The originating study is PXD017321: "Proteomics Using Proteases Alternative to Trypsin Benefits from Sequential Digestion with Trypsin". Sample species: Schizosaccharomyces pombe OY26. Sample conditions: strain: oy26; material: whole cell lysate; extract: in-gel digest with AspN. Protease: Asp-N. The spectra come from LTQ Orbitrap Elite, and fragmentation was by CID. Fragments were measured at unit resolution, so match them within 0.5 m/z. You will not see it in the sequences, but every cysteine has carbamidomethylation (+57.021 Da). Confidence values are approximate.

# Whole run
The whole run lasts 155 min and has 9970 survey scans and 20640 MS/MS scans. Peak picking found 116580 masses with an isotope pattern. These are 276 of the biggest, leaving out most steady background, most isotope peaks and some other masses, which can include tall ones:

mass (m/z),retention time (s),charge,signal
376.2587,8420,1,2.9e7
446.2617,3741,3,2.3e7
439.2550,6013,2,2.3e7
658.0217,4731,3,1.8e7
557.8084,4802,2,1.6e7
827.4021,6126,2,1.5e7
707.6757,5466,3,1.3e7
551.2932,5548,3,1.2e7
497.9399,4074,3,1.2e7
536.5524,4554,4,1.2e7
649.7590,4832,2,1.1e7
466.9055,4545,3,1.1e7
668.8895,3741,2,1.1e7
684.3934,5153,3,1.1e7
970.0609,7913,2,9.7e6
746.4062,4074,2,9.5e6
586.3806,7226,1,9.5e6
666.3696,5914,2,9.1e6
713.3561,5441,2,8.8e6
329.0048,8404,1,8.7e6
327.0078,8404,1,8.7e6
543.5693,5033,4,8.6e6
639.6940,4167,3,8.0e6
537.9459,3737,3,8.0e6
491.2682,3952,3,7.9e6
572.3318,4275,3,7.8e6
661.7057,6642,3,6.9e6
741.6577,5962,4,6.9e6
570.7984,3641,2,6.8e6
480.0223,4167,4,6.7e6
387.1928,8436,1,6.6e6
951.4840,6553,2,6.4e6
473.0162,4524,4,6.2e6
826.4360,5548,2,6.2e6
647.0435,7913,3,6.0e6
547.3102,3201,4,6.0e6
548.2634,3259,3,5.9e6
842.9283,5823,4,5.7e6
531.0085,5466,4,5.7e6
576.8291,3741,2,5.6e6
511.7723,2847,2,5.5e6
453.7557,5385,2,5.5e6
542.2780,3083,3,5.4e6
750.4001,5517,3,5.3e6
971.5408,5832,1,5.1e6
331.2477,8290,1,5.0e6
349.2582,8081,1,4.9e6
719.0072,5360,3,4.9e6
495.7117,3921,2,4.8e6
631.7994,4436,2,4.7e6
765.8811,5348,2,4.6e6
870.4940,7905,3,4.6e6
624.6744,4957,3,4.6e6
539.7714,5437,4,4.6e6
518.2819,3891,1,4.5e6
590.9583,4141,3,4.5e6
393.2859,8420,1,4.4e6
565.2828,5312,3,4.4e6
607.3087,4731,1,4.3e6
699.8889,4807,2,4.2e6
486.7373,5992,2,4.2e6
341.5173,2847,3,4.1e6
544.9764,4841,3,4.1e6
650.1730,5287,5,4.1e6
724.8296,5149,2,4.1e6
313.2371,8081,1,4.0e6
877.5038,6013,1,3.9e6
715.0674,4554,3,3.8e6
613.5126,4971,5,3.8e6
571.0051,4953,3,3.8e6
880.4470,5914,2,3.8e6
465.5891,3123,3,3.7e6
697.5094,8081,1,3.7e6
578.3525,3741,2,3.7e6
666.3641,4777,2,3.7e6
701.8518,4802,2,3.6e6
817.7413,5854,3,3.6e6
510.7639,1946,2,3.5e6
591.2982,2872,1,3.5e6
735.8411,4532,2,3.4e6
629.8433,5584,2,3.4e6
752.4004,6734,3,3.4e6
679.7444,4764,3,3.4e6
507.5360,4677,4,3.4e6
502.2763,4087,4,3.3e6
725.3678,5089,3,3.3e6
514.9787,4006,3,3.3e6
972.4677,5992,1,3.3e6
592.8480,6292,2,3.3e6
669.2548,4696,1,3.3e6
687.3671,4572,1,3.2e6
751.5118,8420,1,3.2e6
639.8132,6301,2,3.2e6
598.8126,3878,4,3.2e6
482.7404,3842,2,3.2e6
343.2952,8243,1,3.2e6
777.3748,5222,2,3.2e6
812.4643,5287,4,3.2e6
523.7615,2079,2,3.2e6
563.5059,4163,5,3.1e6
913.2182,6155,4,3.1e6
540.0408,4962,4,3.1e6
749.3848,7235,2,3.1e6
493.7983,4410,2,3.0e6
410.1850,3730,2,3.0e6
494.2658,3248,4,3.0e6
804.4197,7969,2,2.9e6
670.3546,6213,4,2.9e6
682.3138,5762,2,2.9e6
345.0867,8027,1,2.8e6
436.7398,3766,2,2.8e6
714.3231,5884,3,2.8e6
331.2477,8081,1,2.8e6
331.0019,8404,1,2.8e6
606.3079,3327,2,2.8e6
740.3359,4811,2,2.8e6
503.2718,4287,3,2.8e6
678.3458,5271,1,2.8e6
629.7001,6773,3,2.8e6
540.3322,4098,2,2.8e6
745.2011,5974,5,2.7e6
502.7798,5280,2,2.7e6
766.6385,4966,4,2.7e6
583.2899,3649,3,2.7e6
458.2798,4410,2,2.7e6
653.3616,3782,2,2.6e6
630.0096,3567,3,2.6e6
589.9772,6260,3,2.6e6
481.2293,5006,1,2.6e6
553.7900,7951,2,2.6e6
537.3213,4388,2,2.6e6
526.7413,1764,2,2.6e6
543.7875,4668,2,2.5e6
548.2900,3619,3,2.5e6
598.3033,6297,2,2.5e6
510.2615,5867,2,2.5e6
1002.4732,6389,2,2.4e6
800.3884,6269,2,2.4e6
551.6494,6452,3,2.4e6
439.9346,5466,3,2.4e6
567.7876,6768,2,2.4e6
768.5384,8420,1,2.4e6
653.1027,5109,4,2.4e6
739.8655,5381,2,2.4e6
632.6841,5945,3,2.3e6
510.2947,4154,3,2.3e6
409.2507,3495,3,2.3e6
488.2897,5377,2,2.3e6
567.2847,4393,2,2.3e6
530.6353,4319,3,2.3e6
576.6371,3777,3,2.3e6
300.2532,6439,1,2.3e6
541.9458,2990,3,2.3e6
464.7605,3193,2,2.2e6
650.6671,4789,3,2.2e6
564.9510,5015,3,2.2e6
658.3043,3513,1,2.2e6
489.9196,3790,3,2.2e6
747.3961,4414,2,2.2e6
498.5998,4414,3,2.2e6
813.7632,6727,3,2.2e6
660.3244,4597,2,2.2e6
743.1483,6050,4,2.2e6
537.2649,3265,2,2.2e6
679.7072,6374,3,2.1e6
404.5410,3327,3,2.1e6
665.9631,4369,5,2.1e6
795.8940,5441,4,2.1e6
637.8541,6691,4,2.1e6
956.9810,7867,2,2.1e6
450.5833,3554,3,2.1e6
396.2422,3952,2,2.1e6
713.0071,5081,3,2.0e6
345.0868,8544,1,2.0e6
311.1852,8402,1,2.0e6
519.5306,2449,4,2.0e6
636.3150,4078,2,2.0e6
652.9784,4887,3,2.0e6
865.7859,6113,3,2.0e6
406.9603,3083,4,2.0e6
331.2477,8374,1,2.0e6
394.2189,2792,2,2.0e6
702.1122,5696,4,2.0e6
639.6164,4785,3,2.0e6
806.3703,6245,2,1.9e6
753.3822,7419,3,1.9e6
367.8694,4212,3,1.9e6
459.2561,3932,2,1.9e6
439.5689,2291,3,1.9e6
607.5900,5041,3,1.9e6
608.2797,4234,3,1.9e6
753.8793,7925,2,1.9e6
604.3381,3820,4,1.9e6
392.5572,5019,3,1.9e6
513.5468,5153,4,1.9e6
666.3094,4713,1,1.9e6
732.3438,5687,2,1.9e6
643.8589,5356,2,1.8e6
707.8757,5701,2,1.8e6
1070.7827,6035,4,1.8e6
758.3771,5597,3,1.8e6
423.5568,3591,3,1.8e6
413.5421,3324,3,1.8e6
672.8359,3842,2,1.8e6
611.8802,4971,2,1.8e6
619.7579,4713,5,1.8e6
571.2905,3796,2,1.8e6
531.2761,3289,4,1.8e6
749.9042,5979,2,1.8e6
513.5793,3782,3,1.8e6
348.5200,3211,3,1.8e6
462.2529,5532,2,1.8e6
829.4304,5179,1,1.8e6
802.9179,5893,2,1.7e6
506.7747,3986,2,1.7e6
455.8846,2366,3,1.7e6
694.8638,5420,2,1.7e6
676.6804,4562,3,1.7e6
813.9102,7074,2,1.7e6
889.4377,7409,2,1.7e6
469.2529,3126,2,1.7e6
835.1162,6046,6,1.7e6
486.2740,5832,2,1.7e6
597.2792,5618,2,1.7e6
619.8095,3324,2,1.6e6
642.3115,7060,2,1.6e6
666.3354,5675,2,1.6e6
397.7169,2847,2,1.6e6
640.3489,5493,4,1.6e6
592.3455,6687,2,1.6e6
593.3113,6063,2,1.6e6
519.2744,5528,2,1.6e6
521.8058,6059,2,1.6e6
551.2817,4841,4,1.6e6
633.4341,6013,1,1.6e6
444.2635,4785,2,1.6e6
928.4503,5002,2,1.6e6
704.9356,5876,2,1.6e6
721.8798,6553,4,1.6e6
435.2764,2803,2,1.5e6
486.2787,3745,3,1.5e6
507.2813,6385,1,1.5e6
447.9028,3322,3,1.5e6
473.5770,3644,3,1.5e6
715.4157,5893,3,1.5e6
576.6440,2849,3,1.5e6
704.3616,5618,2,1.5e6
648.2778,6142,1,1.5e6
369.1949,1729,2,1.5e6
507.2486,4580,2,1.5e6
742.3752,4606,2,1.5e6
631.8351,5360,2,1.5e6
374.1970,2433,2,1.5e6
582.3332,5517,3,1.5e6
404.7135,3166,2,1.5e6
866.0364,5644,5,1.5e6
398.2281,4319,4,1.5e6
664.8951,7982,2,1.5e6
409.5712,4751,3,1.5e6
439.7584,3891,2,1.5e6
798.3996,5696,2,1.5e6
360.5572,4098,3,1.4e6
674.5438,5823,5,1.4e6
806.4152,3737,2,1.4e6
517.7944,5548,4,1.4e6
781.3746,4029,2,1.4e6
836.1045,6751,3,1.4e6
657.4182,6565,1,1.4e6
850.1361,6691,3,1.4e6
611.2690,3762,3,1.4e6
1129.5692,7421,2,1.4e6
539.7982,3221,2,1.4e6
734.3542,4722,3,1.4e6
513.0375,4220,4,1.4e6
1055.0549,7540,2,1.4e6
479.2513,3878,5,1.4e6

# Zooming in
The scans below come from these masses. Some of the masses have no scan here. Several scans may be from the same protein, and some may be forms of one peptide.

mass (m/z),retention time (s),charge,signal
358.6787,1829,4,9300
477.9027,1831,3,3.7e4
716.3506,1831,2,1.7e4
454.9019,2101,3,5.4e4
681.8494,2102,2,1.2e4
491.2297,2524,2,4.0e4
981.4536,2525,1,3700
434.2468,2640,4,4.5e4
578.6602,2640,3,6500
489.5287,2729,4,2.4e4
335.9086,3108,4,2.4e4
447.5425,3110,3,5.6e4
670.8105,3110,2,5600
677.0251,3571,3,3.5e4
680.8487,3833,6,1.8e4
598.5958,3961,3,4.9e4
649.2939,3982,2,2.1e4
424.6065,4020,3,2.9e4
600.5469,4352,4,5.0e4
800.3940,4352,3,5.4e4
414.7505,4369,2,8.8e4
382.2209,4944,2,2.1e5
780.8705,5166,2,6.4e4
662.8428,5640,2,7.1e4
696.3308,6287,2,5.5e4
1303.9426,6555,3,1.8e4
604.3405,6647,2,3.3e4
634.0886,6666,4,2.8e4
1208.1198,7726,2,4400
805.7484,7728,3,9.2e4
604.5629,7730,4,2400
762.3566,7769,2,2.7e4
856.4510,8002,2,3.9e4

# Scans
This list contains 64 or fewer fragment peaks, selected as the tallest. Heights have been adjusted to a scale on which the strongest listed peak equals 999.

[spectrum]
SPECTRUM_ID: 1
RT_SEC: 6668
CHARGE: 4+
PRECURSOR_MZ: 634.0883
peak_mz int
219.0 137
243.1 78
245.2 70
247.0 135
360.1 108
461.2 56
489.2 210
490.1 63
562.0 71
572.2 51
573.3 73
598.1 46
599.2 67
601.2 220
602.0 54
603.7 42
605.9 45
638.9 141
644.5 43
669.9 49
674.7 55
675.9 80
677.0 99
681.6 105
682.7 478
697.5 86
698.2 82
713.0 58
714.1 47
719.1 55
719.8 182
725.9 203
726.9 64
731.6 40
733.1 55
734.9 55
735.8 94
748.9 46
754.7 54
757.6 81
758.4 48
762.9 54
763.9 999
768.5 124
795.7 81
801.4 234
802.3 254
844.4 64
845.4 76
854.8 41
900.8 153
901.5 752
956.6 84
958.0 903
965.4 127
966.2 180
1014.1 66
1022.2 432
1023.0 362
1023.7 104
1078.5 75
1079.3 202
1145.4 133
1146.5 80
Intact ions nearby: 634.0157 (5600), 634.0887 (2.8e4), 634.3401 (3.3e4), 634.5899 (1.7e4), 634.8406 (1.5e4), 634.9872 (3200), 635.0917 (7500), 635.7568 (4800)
Explained peaks:
  245.2 y2
  682.7 y19(3+)
  247.0 b2
  360.1 b3
  489.2 b4
  677.0 b12(2+)
  1145.4 b21(2+)
  901.5 b16-H2O(2+)
  219.0 a2
  461.2 a4
  490.1 b4 13C
Peptide: DMLEPGCSVLLHHKAMSIVGLLL
Conf.: highly likely
Also possible: none close
Source protein: 26S proteasome regulatory subunit 4 homolog (mts2, P36612)

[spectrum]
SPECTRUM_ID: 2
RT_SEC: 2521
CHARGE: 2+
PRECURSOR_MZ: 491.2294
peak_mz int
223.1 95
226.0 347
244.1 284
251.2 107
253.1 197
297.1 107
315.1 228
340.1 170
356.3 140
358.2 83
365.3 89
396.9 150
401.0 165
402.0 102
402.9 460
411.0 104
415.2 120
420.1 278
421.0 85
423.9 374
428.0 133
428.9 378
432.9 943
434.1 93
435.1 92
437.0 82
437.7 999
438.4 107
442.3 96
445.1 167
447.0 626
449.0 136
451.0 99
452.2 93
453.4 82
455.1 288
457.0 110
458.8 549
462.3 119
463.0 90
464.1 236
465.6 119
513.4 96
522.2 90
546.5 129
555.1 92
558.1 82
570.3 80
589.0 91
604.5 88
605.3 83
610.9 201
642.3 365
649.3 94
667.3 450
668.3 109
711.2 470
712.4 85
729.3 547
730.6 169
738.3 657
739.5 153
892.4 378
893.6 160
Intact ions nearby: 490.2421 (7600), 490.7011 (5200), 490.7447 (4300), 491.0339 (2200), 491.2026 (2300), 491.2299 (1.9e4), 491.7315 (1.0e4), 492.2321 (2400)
Explained peaks:
  253.1 y2
  340.1 y3
  570.3 y5
  667.3 y6
  738.3 y7
  244.1 b2
  315.1 b3
  642.3 b6
  729.3 b7
  892.4 b8
  649.3 y6-H2O
  226.0 b2-H2O
  297.1 b3-H2O
  668.3 y6 13C
  739.5 y7 13C
Peptide: DKAPTESYA
Conf.: almost certain
Also possible: none close
Source protein: 26S proteasome regulatory subunit 4 homolog (mts2, P36612)

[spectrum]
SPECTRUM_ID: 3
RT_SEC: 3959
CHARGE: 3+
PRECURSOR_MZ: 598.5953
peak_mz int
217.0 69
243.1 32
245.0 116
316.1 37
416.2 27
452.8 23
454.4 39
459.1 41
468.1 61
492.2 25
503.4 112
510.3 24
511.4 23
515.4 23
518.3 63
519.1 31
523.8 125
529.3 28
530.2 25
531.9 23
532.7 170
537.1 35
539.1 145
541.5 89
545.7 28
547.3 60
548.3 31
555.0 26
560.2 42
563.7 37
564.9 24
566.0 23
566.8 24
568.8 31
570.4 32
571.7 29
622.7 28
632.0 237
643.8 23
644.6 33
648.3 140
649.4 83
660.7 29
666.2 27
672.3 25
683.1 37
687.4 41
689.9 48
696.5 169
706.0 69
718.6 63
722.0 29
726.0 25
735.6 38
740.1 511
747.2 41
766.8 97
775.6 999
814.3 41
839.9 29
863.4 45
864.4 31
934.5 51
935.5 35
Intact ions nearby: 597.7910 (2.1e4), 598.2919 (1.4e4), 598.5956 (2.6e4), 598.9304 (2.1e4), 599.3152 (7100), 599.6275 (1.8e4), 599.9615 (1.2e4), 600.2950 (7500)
Explained peaks:
  537.1 y4
  666.2 y5
  452.8 y7(2+)
  503.4 y8(2+)
  539.1 y9(2+)
  632.0 y10(2+)
  696.5 y11(2+)
  740.1 y12(2+)
  775.6 y13(2+)
  839.9 y14(2+)
  245.0 b2
  316.1 b3
  648.3 y5-H2O
  766.8 y13-H2O(2+) or y13-NH3(2+)
Peptide: DEASEWATTHEFSQR
Conf.: almost certain
Also possible: none close
Source protein: Presequence protease, mitochondrial (cym1, O42908)

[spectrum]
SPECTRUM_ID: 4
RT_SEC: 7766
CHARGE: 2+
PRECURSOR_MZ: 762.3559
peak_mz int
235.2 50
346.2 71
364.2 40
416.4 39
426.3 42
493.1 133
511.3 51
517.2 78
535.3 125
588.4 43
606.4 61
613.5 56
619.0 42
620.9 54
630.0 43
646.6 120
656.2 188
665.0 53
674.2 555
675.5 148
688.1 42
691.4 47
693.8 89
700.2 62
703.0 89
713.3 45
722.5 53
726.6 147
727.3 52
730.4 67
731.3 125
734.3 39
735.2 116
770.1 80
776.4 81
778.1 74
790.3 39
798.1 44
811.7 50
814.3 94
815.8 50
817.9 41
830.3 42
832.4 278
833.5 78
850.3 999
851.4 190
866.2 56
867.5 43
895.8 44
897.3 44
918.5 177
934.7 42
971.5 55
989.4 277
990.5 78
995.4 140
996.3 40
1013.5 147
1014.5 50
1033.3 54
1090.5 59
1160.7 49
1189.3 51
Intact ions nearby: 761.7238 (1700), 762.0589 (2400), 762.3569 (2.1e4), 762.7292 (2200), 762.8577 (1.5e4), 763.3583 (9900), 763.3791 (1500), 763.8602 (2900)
Explained peaks:
  535.3 y5
  850.3 y8
  1013.5 y9
  364.2 b3
  674.2 b5
  918.5 b7
  989.4 b8
  1090.5 b9
  517.2 y5-H2O
  832.4 y8-H2O
  995.4 y9-H2O
  346.2 b3-H2O
  493.1 b4-H2O
  656.2 b5-H2O
  833.5 y8-H2O 13C
  851.4 y8 13C
  990.5 b8 13C
  1014.5 y9 13C
Peptide: DFTFYPFATVNTT
Conf.: almost certain
Also possible: none close
Source protein: Presequence protease, mitochondrial (cym1, O42908)

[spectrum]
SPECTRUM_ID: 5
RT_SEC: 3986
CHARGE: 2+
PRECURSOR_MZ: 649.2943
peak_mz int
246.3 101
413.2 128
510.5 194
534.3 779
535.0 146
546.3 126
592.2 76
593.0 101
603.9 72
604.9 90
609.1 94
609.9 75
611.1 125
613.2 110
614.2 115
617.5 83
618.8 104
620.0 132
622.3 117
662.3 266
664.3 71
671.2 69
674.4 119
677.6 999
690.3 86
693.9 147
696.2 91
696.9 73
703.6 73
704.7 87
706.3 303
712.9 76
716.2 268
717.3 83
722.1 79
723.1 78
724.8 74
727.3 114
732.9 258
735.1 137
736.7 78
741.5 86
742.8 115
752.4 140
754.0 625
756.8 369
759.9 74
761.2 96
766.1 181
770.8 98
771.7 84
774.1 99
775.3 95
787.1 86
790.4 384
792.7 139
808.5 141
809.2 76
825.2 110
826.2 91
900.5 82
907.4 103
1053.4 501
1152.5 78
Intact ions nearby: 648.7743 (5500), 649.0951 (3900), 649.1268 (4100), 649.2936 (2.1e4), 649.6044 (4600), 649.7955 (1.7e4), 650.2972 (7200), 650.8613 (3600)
Explained peaks:
  413.2 y4
  510.5 y5
  752.4 y7
  534.3 y10(2+)
  592.2 y11(2+)
  546.3 b5
  674.4 b6
Peptide: DDPAFQNPHGSL
Conf.: highly likely
Also possible: none close
Source protein: Meiotically up-regulated gene 190 protein (mug190, Q9USG8)

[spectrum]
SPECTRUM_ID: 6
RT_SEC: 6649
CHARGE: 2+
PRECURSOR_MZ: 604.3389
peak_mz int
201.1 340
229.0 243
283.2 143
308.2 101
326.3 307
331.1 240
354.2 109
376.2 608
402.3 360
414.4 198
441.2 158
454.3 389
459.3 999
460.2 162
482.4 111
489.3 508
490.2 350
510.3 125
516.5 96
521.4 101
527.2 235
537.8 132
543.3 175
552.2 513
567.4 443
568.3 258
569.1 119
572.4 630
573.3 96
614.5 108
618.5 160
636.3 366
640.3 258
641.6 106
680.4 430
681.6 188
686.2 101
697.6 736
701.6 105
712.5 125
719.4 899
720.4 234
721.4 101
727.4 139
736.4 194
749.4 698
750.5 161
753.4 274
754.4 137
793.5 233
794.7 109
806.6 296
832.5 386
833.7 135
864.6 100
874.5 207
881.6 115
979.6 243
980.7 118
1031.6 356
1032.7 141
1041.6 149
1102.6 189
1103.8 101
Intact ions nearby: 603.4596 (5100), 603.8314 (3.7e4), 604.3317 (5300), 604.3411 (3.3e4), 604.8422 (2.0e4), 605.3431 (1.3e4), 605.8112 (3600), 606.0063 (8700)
Explained peaks:
  402.3 y4
  459.3 y5
  572.4 y6
  719.4 y7
  832.5 y8
  979.6 y9
  229.0 b2
  376.2 b3
  489.3 b4
  636.3 b5
  749.4 b6
  1031.6 b9
  516.5 b9(2+)
  1102.6 b10
  441.2 y5-H2O
  201.1 a2
  460.2 y5 13C
  573.3 y6 13C
  720.4 y7 13C
  750.5 b6 13C
  980.7 y9 13C
  1032.7 b9 13C
  1103.8 b10 13C
Peptide: DLFIFLGPKAS
Conf.: almost certain
Also possible: none close
Source protein: Glucosidase 2 subunit alpha (gls2, Q9US55)

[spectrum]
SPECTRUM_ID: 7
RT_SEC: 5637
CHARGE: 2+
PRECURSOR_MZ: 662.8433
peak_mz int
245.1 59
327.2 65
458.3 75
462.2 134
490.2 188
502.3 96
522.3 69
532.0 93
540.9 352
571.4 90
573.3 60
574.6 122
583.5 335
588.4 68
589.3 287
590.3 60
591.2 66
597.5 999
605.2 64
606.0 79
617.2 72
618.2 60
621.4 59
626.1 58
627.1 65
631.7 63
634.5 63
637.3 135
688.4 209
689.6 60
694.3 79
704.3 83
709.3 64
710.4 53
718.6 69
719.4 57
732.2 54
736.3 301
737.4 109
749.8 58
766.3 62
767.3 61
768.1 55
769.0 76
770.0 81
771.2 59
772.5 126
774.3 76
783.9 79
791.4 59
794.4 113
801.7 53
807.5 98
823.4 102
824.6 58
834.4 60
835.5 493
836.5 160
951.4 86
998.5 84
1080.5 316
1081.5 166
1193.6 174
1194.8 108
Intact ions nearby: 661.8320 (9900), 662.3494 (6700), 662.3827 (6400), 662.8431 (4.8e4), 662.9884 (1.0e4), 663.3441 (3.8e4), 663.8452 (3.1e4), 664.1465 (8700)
Explained peaks:
  245.1 y2
  502.3 y4
  589.3 y5
  688.4 y6
  835.5 y7
  998.5 y8
  327.2 b3
  490.2 b4
  637.3 b5
  736.3 b6
  823.4 b7
  951.4 b8
  1080.5 b9
  540.9 b9(2+)
  1193.6 b10
  597.5 b10(2+)
  571.4 y5-H2O
  462.2 a4
  590.3 y5 13C
  689.6 y6 13C
  737.4 b6 13C
  824.6 b7 13C
  836.5 y7 13C
  1081.5 b9 13C
  1194.8 b10 13C
Peptide: DPNYFVSKELI
Conf.: almost certain
Also possible: none close
Source protein: Glucosidase 2 subunit alpha (gls2, Q9US55)

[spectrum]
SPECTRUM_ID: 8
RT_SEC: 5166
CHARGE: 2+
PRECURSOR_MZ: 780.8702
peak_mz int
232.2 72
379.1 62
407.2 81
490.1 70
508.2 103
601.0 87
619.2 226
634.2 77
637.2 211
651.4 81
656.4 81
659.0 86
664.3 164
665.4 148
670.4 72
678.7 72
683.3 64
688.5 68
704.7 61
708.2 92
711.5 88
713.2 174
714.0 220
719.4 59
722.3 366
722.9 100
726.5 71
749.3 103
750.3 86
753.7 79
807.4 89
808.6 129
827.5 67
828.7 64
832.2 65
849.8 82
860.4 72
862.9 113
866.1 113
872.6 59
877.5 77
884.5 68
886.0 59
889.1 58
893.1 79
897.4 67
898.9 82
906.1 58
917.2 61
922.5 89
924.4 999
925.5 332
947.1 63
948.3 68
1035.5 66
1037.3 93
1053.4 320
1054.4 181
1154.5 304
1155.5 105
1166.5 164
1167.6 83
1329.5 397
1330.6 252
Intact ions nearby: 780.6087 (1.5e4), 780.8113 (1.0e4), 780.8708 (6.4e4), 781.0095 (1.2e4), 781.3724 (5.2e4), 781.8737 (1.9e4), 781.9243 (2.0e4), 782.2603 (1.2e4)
Explained peaks:
  232.2 y2
  664.3 y5
  827.5 y6
  924.4 y7
  1154.5 y9
  407.2 b4
  637.2 b6
  897.4 b8
  1166.5 b10
  1329.5 b11
  722.3 b12(2+)
  490.1 b5-H2O
  619.2 b6-H2O
  379.1 a4
  508.2 b5 or y4
  1053.4 y8 or b9
  925.5 y7 13C
  1155.5 y9 13C
  1167.6 b10 13C
  1330.6 b11 13C
Peptide: DAGYTEPYRLYNV
Conf.: almost certain
Also possible: none close
Source protein: Glucosidase 2 subunit alpha (gls2, Q9US55)

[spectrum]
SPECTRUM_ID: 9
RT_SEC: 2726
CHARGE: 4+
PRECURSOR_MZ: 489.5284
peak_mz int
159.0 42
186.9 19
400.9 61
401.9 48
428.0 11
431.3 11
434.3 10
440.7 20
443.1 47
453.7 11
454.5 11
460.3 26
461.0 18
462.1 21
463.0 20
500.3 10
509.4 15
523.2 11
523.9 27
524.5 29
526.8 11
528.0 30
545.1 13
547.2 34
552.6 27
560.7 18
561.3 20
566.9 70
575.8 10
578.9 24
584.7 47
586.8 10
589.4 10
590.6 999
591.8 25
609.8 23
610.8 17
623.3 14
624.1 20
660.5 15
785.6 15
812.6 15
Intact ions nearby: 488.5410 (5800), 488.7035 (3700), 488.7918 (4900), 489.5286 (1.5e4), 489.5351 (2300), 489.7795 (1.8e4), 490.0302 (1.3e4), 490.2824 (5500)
Explained peaks: no assignments
Peptide: none found

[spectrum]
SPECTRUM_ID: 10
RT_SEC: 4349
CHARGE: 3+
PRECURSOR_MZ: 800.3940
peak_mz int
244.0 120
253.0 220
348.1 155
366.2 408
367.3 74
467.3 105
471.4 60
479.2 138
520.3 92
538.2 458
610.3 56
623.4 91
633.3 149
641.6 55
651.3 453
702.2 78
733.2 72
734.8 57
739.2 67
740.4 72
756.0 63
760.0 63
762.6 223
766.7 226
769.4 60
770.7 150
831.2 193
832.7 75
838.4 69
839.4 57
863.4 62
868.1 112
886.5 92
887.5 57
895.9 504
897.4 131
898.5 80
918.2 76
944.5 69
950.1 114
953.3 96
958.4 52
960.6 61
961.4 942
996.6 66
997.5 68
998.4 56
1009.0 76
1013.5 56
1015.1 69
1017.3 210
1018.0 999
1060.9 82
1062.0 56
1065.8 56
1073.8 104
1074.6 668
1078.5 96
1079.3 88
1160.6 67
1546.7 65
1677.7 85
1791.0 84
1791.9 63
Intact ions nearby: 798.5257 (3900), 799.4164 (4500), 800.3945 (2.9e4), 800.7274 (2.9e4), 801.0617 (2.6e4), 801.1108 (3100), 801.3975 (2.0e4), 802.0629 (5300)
Explained peaks:
  244.0 y2
  770.7 y6
  702.2 y11(2+)
  766.7 y12(2+)
  831.2 y13(2+)
  895.9 y14(2+)
  961.4 y15(2+)
  1018.0 y16(2+)
  1073.8 y17(2+)
  253.0 b2
  366.2 b3
  479.2 b4
  610.3 b5
  739.2 b6
  868.1 b7
  997.5 b8
  1160.6 b9
  1078.5 b17(2+)
  467.3 y4-H2O
  623.4 y5-H2O
  886.5 y14-H2O(2+)
  348.1 b3-H2O
  367.3 b3 13C
Peptide: DHLLMEEEYVQNQERLKPQ
Conf.: almost certain
Also possible: none close
Source protein: 26S proteasome regulatory subunit 4 homolog (mts2, P36612)

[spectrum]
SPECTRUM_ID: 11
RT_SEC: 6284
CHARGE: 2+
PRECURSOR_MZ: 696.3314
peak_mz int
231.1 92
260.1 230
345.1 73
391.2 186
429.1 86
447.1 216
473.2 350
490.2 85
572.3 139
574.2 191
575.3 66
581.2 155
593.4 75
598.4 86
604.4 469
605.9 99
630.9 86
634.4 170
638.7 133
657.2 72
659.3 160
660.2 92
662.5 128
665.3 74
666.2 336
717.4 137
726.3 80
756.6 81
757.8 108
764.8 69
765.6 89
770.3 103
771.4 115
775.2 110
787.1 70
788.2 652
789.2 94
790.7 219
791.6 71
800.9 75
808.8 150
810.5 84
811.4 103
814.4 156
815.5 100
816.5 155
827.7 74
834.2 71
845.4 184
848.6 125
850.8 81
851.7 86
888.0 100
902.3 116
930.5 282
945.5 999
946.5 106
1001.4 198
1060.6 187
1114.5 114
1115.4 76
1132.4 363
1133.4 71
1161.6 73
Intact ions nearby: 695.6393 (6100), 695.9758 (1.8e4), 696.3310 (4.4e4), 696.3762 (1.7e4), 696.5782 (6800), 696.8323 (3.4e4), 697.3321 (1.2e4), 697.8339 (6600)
Explained peaks:
  260.1 y2
  391.2 y3
  490.2 y4
  604.4 y5
  717.4 y6
  848.6 y7
  945.5 y8
  1060.6 y9
  1161.6 y10
  581.2 y10(2+)
  231.1 b2
  447.1 b4
  788.2 b7
  902.3 b8
  1001.4 b9
  1132.4 b10
  630.9 b11(2+)
  429.1 b4-H2O
  657.2 b6-H2O
  770.3 b7-H2O
  1114.5 b10-H2O
  473.2 y8(2+) or y4-NH3
  789.2 b7 13C
  946.5 y8 13C
  1133.4 b10 13C
Peptide: DDTDPMINVMKL
Conf.: almost certain
Also possible: none close
Source protein: 26S proteasome regulatory subunit 4 homolog (mts2, P36612)

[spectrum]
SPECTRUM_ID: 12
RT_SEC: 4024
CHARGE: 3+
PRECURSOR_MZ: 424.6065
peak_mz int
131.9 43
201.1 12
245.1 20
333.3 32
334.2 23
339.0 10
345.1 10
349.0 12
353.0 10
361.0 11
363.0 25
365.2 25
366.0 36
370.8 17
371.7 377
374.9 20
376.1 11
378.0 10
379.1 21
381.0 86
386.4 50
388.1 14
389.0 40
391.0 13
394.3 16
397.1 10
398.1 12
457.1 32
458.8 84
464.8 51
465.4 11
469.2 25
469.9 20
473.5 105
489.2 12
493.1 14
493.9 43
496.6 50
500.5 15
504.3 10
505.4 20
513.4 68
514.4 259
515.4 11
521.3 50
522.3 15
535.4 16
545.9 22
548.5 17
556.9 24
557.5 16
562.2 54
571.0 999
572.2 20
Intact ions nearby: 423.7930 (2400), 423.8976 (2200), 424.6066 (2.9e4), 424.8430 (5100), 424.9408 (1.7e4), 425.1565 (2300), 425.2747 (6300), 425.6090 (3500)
Explained peaks:
  245.1 y2
  464.8 b8(2+)
  514.4 b9(2+)
  571.0 b10(2+)
  381.0 b10(3+)
Peptide: DSKSRKLIVIL
Conf.: almost certain
Also possible: none close
Source protein: Glucosidase 2 subunit alpha (gls2, Q9US55)

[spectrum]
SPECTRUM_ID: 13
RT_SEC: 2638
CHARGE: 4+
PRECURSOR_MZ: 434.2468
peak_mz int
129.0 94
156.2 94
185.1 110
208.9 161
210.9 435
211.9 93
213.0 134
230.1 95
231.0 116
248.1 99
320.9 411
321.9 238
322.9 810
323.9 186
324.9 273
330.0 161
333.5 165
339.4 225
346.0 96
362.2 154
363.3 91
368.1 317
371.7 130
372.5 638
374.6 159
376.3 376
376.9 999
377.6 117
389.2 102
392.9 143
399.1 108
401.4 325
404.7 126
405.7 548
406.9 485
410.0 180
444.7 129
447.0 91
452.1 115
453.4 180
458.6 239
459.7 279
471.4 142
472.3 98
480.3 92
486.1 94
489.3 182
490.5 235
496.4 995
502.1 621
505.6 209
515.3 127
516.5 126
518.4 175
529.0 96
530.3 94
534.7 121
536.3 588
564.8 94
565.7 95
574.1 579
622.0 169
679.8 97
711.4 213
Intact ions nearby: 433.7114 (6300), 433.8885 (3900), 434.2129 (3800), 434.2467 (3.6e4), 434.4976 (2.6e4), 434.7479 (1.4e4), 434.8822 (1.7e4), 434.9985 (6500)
Explained peaks:
  248.1 y2
  376.3 y3
  489.3 y4
  502.1 y12(3+)
  231.0 b2
  574.1 b9(2+)
  679.8 b11(2+)
Peptide: DDFRQAREKVLKTK
Conf.: almost certain
Also possible: none close
Source protein: 26S proteasome regulatory subunit 4 homolog (mts2, P36612)

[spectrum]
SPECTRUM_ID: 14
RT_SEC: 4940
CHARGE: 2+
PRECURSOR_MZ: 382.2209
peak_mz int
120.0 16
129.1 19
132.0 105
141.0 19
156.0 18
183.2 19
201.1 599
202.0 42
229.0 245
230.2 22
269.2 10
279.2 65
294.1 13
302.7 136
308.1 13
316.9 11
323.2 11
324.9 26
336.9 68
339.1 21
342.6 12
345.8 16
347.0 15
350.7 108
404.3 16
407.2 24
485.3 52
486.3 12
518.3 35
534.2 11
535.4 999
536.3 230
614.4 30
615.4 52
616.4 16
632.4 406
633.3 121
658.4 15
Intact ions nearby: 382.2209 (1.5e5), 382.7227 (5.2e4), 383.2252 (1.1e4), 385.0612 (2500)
Explained peaks:
  132.0 y1
  279.2 y2
  407.2 y4
  535.4 y5
  229.0 b2
  485.3 b5
  632.4 b6
  518.3 y5-NH3
  614.4 b6-H2O
  615.4 b6-NH3
  201.1 a2
  486.3 b5 13C
  536.3 y5 13C
  616.4 b6-NH3 13C
Peptide: LDKAGFI
Conf.: more likely than not
Also possible: none close

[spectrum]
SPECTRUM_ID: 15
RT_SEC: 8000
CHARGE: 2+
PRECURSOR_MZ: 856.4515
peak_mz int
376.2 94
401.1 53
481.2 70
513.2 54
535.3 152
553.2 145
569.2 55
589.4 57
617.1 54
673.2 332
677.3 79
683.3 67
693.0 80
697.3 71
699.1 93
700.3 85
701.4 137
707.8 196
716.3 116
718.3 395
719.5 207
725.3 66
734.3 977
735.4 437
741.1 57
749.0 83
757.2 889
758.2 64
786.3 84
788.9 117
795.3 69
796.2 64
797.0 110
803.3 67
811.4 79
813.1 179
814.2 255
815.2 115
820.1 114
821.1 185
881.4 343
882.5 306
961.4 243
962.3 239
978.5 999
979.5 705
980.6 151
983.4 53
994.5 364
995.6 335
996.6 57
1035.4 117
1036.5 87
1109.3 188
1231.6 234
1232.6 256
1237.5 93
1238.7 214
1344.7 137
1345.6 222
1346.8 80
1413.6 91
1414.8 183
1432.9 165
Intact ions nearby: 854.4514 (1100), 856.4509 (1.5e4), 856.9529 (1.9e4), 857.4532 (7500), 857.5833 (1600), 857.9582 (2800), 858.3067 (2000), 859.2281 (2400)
Explained peaks: no assignments
Peptide: unassigned

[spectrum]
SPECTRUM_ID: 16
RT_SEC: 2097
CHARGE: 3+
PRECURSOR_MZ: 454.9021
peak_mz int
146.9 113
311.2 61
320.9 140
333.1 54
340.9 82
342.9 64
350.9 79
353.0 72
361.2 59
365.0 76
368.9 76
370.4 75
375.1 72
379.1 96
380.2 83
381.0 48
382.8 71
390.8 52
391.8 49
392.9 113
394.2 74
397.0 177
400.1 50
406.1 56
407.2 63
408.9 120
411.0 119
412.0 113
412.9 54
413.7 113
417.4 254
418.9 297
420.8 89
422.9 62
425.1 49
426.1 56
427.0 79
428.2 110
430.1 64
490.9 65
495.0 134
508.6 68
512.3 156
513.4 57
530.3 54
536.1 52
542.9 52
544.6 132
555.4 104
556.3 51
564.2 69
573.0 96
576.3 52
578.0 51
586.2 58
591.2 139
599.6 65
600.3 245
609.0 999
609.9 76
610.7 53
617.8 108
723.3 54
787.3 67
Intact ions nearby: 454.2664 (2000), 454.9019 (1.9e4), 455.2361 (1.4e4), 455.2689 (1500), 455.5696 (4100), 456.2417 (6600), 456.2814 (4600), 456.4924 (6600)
Explained peaks:
  146.9 y1
  576.3 y5
  723.3 y6
  495.0 y8(2+)
  573.0 y9(2+)
  375.1 b3
  512.3 b4
  320.9 b5(2+)
  787.3 b6
  544.6 b9(2+)
  609.0 b10(2+)
  417.4 y7-H2O(2+)
  513.4 b4 13C
Peptide: AFRHQFKTAEQ
Conf.: almost certain
Also possible: none close
Source protein: Glucosidase 2 subunit alpha (gls2, Q9US55)

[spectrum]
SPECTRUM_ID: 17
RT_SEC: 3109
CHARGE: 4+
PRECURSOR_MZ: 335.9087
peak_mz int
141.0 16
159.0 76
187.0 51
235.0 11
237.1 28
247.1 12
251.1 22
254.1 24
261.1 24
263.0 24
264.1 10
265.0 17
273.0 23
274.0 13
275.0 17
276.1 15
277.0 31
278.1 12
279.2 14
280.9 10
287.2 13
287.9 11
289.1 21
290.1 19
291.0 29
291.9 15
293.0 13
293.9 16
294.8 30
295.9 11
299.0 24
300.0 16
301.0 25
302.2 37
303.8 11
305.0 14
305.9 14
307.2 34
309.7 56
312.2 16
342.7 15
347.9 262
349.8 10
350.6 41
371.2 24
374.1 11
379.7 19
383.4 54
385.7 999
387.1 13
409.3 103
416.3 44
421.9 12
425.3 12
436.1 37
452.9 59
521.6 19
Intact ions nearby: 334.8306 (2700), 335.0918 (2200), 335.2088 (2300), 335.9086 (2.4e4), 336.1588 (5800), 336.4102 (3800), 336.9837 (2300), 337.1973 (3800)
Explained peaks:
  371.2 y6(2+)
  452.9 y7(2+)
  347.9 y8(3+)
  385.7 y9(3+)
  187.0 b2
  409.3 y10(3+) or a4
Peptide: DAIHYGGWEHR
Conf.: almost certain
Also possible: none close
Source protein: Glucosidase 2 subunit alpha (gls2, Q9US55)

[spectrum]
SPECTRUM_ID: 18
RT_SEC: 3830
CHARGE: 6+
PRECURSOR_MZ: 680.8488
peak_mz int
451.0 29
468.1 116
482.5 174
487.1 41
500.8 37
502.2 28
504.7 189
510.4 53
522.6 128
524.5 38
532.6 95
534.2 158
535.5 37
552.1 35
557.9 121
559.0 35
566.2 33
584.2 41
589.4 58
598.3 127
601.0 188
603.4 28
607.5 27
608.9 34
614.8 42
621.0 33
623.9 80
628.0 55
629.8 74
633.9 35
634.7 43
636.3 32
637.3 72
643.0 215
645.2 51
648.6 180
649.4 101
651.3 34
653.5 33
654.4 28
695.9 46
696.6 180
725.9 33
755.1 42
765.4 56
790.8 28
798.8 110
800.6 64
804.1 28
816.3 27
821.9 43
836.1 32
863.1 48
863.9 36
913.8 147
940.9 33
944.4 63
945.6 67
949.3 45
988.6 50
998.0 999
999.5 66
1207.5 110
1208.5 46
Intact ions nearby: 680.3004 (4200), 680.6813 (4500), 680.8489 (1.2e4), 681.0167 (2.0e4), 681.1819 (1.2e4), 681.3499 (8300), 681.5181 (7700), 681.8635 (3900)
Explained peaks: no assignments
Peptide: no confident match

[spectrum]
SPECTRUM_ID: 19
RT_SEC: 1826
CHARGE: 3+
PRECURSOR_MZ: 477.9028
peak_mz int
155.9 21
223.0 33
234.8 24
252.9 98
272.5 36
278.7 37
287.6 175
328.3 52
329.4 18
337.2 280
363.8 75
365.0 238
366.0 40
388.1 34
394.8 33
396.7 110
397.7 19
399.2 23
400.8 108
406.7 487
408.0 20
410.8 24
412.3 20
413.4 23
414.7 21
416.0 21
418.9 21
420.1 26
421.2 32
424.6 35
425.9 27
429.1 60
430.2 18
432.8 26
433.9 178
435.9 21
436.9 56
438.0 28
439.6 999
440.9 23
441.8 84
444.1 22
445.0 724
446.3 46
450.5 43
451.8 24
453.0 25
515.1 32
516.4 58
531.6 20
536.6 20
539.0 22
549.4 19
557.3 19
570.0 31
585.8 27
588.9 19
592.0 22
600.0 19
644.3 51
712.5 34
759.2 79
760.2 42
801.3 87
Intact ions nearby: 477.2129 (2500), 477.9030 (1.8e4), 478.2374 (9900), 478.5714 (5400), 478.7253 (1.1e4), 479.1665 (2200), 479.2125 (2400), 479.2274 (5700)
Explained peaks:
  388.1 y3
  337.2 y5(2+)
  516.4 y8(2+)
  396.7 y9(3+)
  439.6 y10(3+)
  759.2 b6
  445.0 b7(2+)
  433.9 y10-H2O(3+) or y10-NH3(3+)
  760.2 b6 13C
Peptide: DERTQEERNRV
Conf.: highly likely
Also possible: none close
Source protein: 26S proteasome regulatory subunit 4 homolog (mts2, P36612)

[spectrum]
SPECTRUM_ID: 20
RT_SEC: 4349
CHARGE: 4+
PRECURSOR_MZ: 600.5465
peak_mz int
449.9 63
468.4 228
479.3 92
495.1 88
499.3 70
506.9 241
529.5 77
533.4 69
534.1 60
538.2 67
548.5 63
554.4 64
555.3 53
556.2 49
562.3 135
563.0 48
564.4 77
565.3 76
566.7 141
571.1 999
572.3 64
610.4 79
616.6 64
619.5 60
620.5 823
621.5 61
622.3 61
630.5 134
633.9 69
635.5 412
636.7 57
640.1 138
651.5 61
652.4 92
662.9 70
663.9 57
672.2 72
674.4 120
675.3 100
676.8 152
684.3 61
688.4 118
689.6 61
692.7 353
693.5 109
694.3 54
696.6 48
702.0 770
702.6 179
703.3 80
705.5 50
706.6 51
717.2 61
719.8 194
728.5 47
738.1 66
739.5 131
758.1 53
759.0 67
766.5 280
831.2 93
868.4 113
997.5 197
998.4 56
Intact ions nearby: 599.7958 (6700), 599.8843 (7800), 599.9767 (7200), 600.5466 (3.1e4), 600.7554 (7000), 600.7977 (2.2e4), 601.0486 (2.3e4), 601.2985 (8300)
Same neutral mass as scan 10, in a different charge state and at about the same time. The peaks in common include scan 10's b4, b5, b6, b7, b8, y11(2+), y12(2+) and y13(2+).
Explained peaks:
  506.9 y8(2+)
  571.1 y9(2+)
  620.5 y10(2+)
  702.0 y11(2+)
  766.5 y12(2+)
  831.2 y13(2+)
  479.3 b4
  610.4 b5
  739.5 b6
  868.4 b7
  997.5 b8
  630.5 b10(2+)
  676.8 b16(3+)
  468.4 y11(3+) or y4-NH3
  998.4 b8 13C
Peptide: DHLLMEEEYVQNQERLKPQ
Conf.: almost certain
Also possible: none close
Source protein: 26S proteasome regulatory subunit 4 homolog (mts2, P36612)

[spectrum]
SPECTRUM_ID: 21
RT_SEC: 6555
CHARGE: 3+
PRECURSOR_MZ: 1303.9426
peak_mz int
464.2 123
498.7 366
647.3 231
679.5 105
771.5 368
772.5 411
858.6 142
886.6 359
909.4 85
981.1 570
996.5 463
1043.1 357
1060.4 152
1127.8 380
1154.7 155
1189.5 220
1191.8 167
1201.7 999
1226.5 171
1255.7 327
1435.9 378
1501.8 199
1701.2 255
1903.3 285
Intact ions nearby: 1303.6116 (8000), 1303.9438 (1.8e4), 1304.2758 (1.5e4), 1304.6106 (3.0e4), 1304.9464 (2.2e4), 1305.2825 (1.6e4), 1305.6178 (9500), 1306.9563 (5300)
Explained peaks: no assignments
Peptide: no confident match

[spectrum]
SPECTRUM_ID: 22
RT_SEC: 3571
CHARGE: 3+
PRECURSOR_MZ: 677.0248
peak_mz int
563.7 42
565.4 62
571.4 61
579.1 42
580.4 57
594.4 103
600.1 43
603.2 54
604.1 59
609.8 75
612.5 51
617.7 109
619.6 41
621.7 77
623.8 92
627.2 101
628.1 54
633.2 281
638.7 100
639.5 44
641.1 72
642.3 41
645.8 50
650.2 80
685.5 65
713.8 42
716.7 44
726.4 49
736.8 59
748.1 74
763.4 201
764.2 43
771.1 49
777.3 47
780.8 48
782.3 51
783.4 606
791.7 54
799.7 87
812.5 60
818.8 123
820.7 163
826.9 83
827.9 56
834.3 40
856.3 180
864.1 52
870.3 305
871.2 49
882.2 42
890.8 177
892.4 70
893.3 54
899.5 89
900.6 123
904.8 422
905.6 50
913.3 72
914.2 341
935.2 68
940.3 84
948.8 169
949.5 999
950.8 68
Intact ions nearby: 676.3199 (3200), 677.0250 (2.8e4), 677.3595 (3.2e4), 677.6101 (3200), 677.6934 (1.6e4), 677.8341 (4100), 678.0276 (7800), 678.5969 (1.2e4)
Explained peaks:
  763.4 b12(2+)
  820.7 b13(2+)
  870.3 b14(2+)
  949.5 b16(2+)
  904.8 b15-H2O(2+)
Peptide: DEMLQNRRKQLLNVSAN
Conf.: almost certain
Also possible: none close
Source protein: Presequence protease, mitochondrial (cym1, O42908)

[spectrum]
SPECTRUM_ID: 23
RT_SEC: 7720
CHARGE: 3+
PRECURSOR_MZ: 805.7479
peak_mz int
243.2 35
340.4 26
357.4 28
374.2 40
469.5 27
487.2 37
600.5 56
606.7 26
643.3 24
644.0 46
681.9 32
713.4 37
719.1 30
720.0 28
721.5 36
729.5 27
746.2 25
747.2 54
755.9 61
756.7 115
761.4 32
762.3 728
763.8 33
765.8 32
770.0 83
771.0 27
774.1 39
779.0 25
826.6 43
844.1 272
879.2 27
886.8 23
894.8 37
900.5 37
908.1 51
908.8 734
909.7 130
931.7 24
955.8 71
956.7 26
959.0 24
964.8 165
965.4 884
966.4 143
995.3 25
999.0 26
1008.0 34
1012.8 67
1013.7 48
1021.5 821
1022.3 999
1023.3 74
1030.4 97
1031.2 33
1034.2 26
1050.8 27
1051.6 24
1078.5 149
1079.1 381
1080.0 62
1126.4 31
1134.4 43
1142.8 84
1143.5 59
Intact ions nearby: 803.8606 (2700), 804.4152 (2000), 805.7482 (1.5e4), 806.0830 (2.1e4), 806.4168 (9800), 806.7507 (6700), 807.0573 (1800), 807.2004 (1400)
Explained peaks:
  487.2 y4
  600.5 y5
  729.5 y6
  879.2 y14(2+)
  844.1 b15(2+)
  908.8 b16(2+)
  965.4 b17(2+)
  1021.5 b18(2+)
  1078.5 b19(2+)
  1142.8 b20(2+)
  762.3 b20(3+)
Peptide: DAQSGAEREIQRTMLELLNQL
Conf.: almost certain
Also possible: none close
Source protein: 26S proteasome regulatory subunit 4 homolog (mts2, P36612)

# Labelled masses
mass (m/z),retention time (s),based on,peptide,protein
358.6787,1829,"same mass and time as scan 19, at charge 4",DERTQEERNRV,mts2
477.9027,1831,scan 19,DERTQEERNRV,mts2
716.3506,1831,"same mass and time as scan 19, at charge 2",DERTQEERNRV,mts2
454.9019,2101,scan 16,AFRHQFKTAEQ,gls2
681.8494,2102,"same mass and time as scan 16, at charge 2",AFRHQFKTAEQ,gls2
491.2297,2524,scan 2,DKAPTESYA,mts2
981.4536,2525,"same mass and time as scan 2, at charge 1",DKAPTESYA,mts2
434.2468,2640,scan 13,DDFRQAREKVLKTK,mts2
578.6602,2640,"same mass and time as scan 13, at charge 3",DDFRQAREKVLKTK,mts2
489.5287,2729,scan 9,unknown,-
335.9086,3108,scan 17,DAIHYGGWEHR,gls2
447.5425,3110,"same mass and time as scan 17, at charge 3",DAIHYGGWEHR,gls2
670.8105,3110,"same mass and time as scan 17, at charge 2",DAIHYGGWEHR,gls2
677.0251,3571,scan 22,DEMLQNRRKQLLNVSAN,cym1
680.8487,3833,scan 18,unknown,-
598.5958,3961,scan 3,DEASEWATTHEFSQR,cym1
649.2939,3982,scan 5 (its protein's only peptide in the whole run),DDPAFQNPHGSL,mug190 (rests on one peptide)
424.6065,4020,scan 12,DSKSRKLIVIL,gls2
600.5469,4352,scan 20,DHLLMEEEYVQNQERLKPQ,mts2
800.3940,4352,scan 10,DHLLMEEEYVQNQERLKPQ,mts2
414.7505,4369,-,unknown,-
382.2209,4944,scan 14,LDKAGFI (uncertain),-
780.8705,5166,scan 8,DAGYTEPYRLYNV,gls2
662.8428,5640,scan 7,DPNYFVSKELI,gls2
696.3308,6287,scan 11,DDTDPMINVMKL,mts2
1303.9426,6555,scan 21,unknown,-
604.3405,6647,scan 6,DLFIFLGPKAS,gls2
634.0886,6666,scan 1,DMLEPGCSVLLHHKAMSIVGLLL,mts2
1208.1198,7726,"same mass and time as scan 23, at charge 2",DAQSGAEREIQRTMLELLNQL,mts2
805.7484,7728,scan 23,DAQSGAEREIQRTMLELLNQL,mts2
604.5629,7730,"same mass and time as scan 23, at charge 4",DAQSGAEREIQRTMLELLNQL,mts2
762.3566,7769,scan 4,DFTFYPFATVNTT,cym1
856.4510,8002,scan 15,unknown,-

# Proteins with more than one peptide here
- Scans 1, 2, 10, 11, 13, 19, 20 and 23: 7 peptides of 26S proteasome regulatory subunit 4 homolog (mts2, P36612). These scans cover residues 77-106, 148-191, 302-322 and 424-437 of its 448 residues.
- Scans 3, 4 and 22: 3 peptides of Presequence protease, mitochondrial (cym1, O42908). These scans cover residues 129-141, 890-904 and 937-953 of its 992 residues.
- Scans 6, 7, 8, 12, 16 and 17: 6 peptides of Glucosidase 2 subunit alpha (gls2, Q9US55). These scans cover residues 26-36, 265-277, 345-355, 439-449, 456-466 and 541-551 of its 923 residues.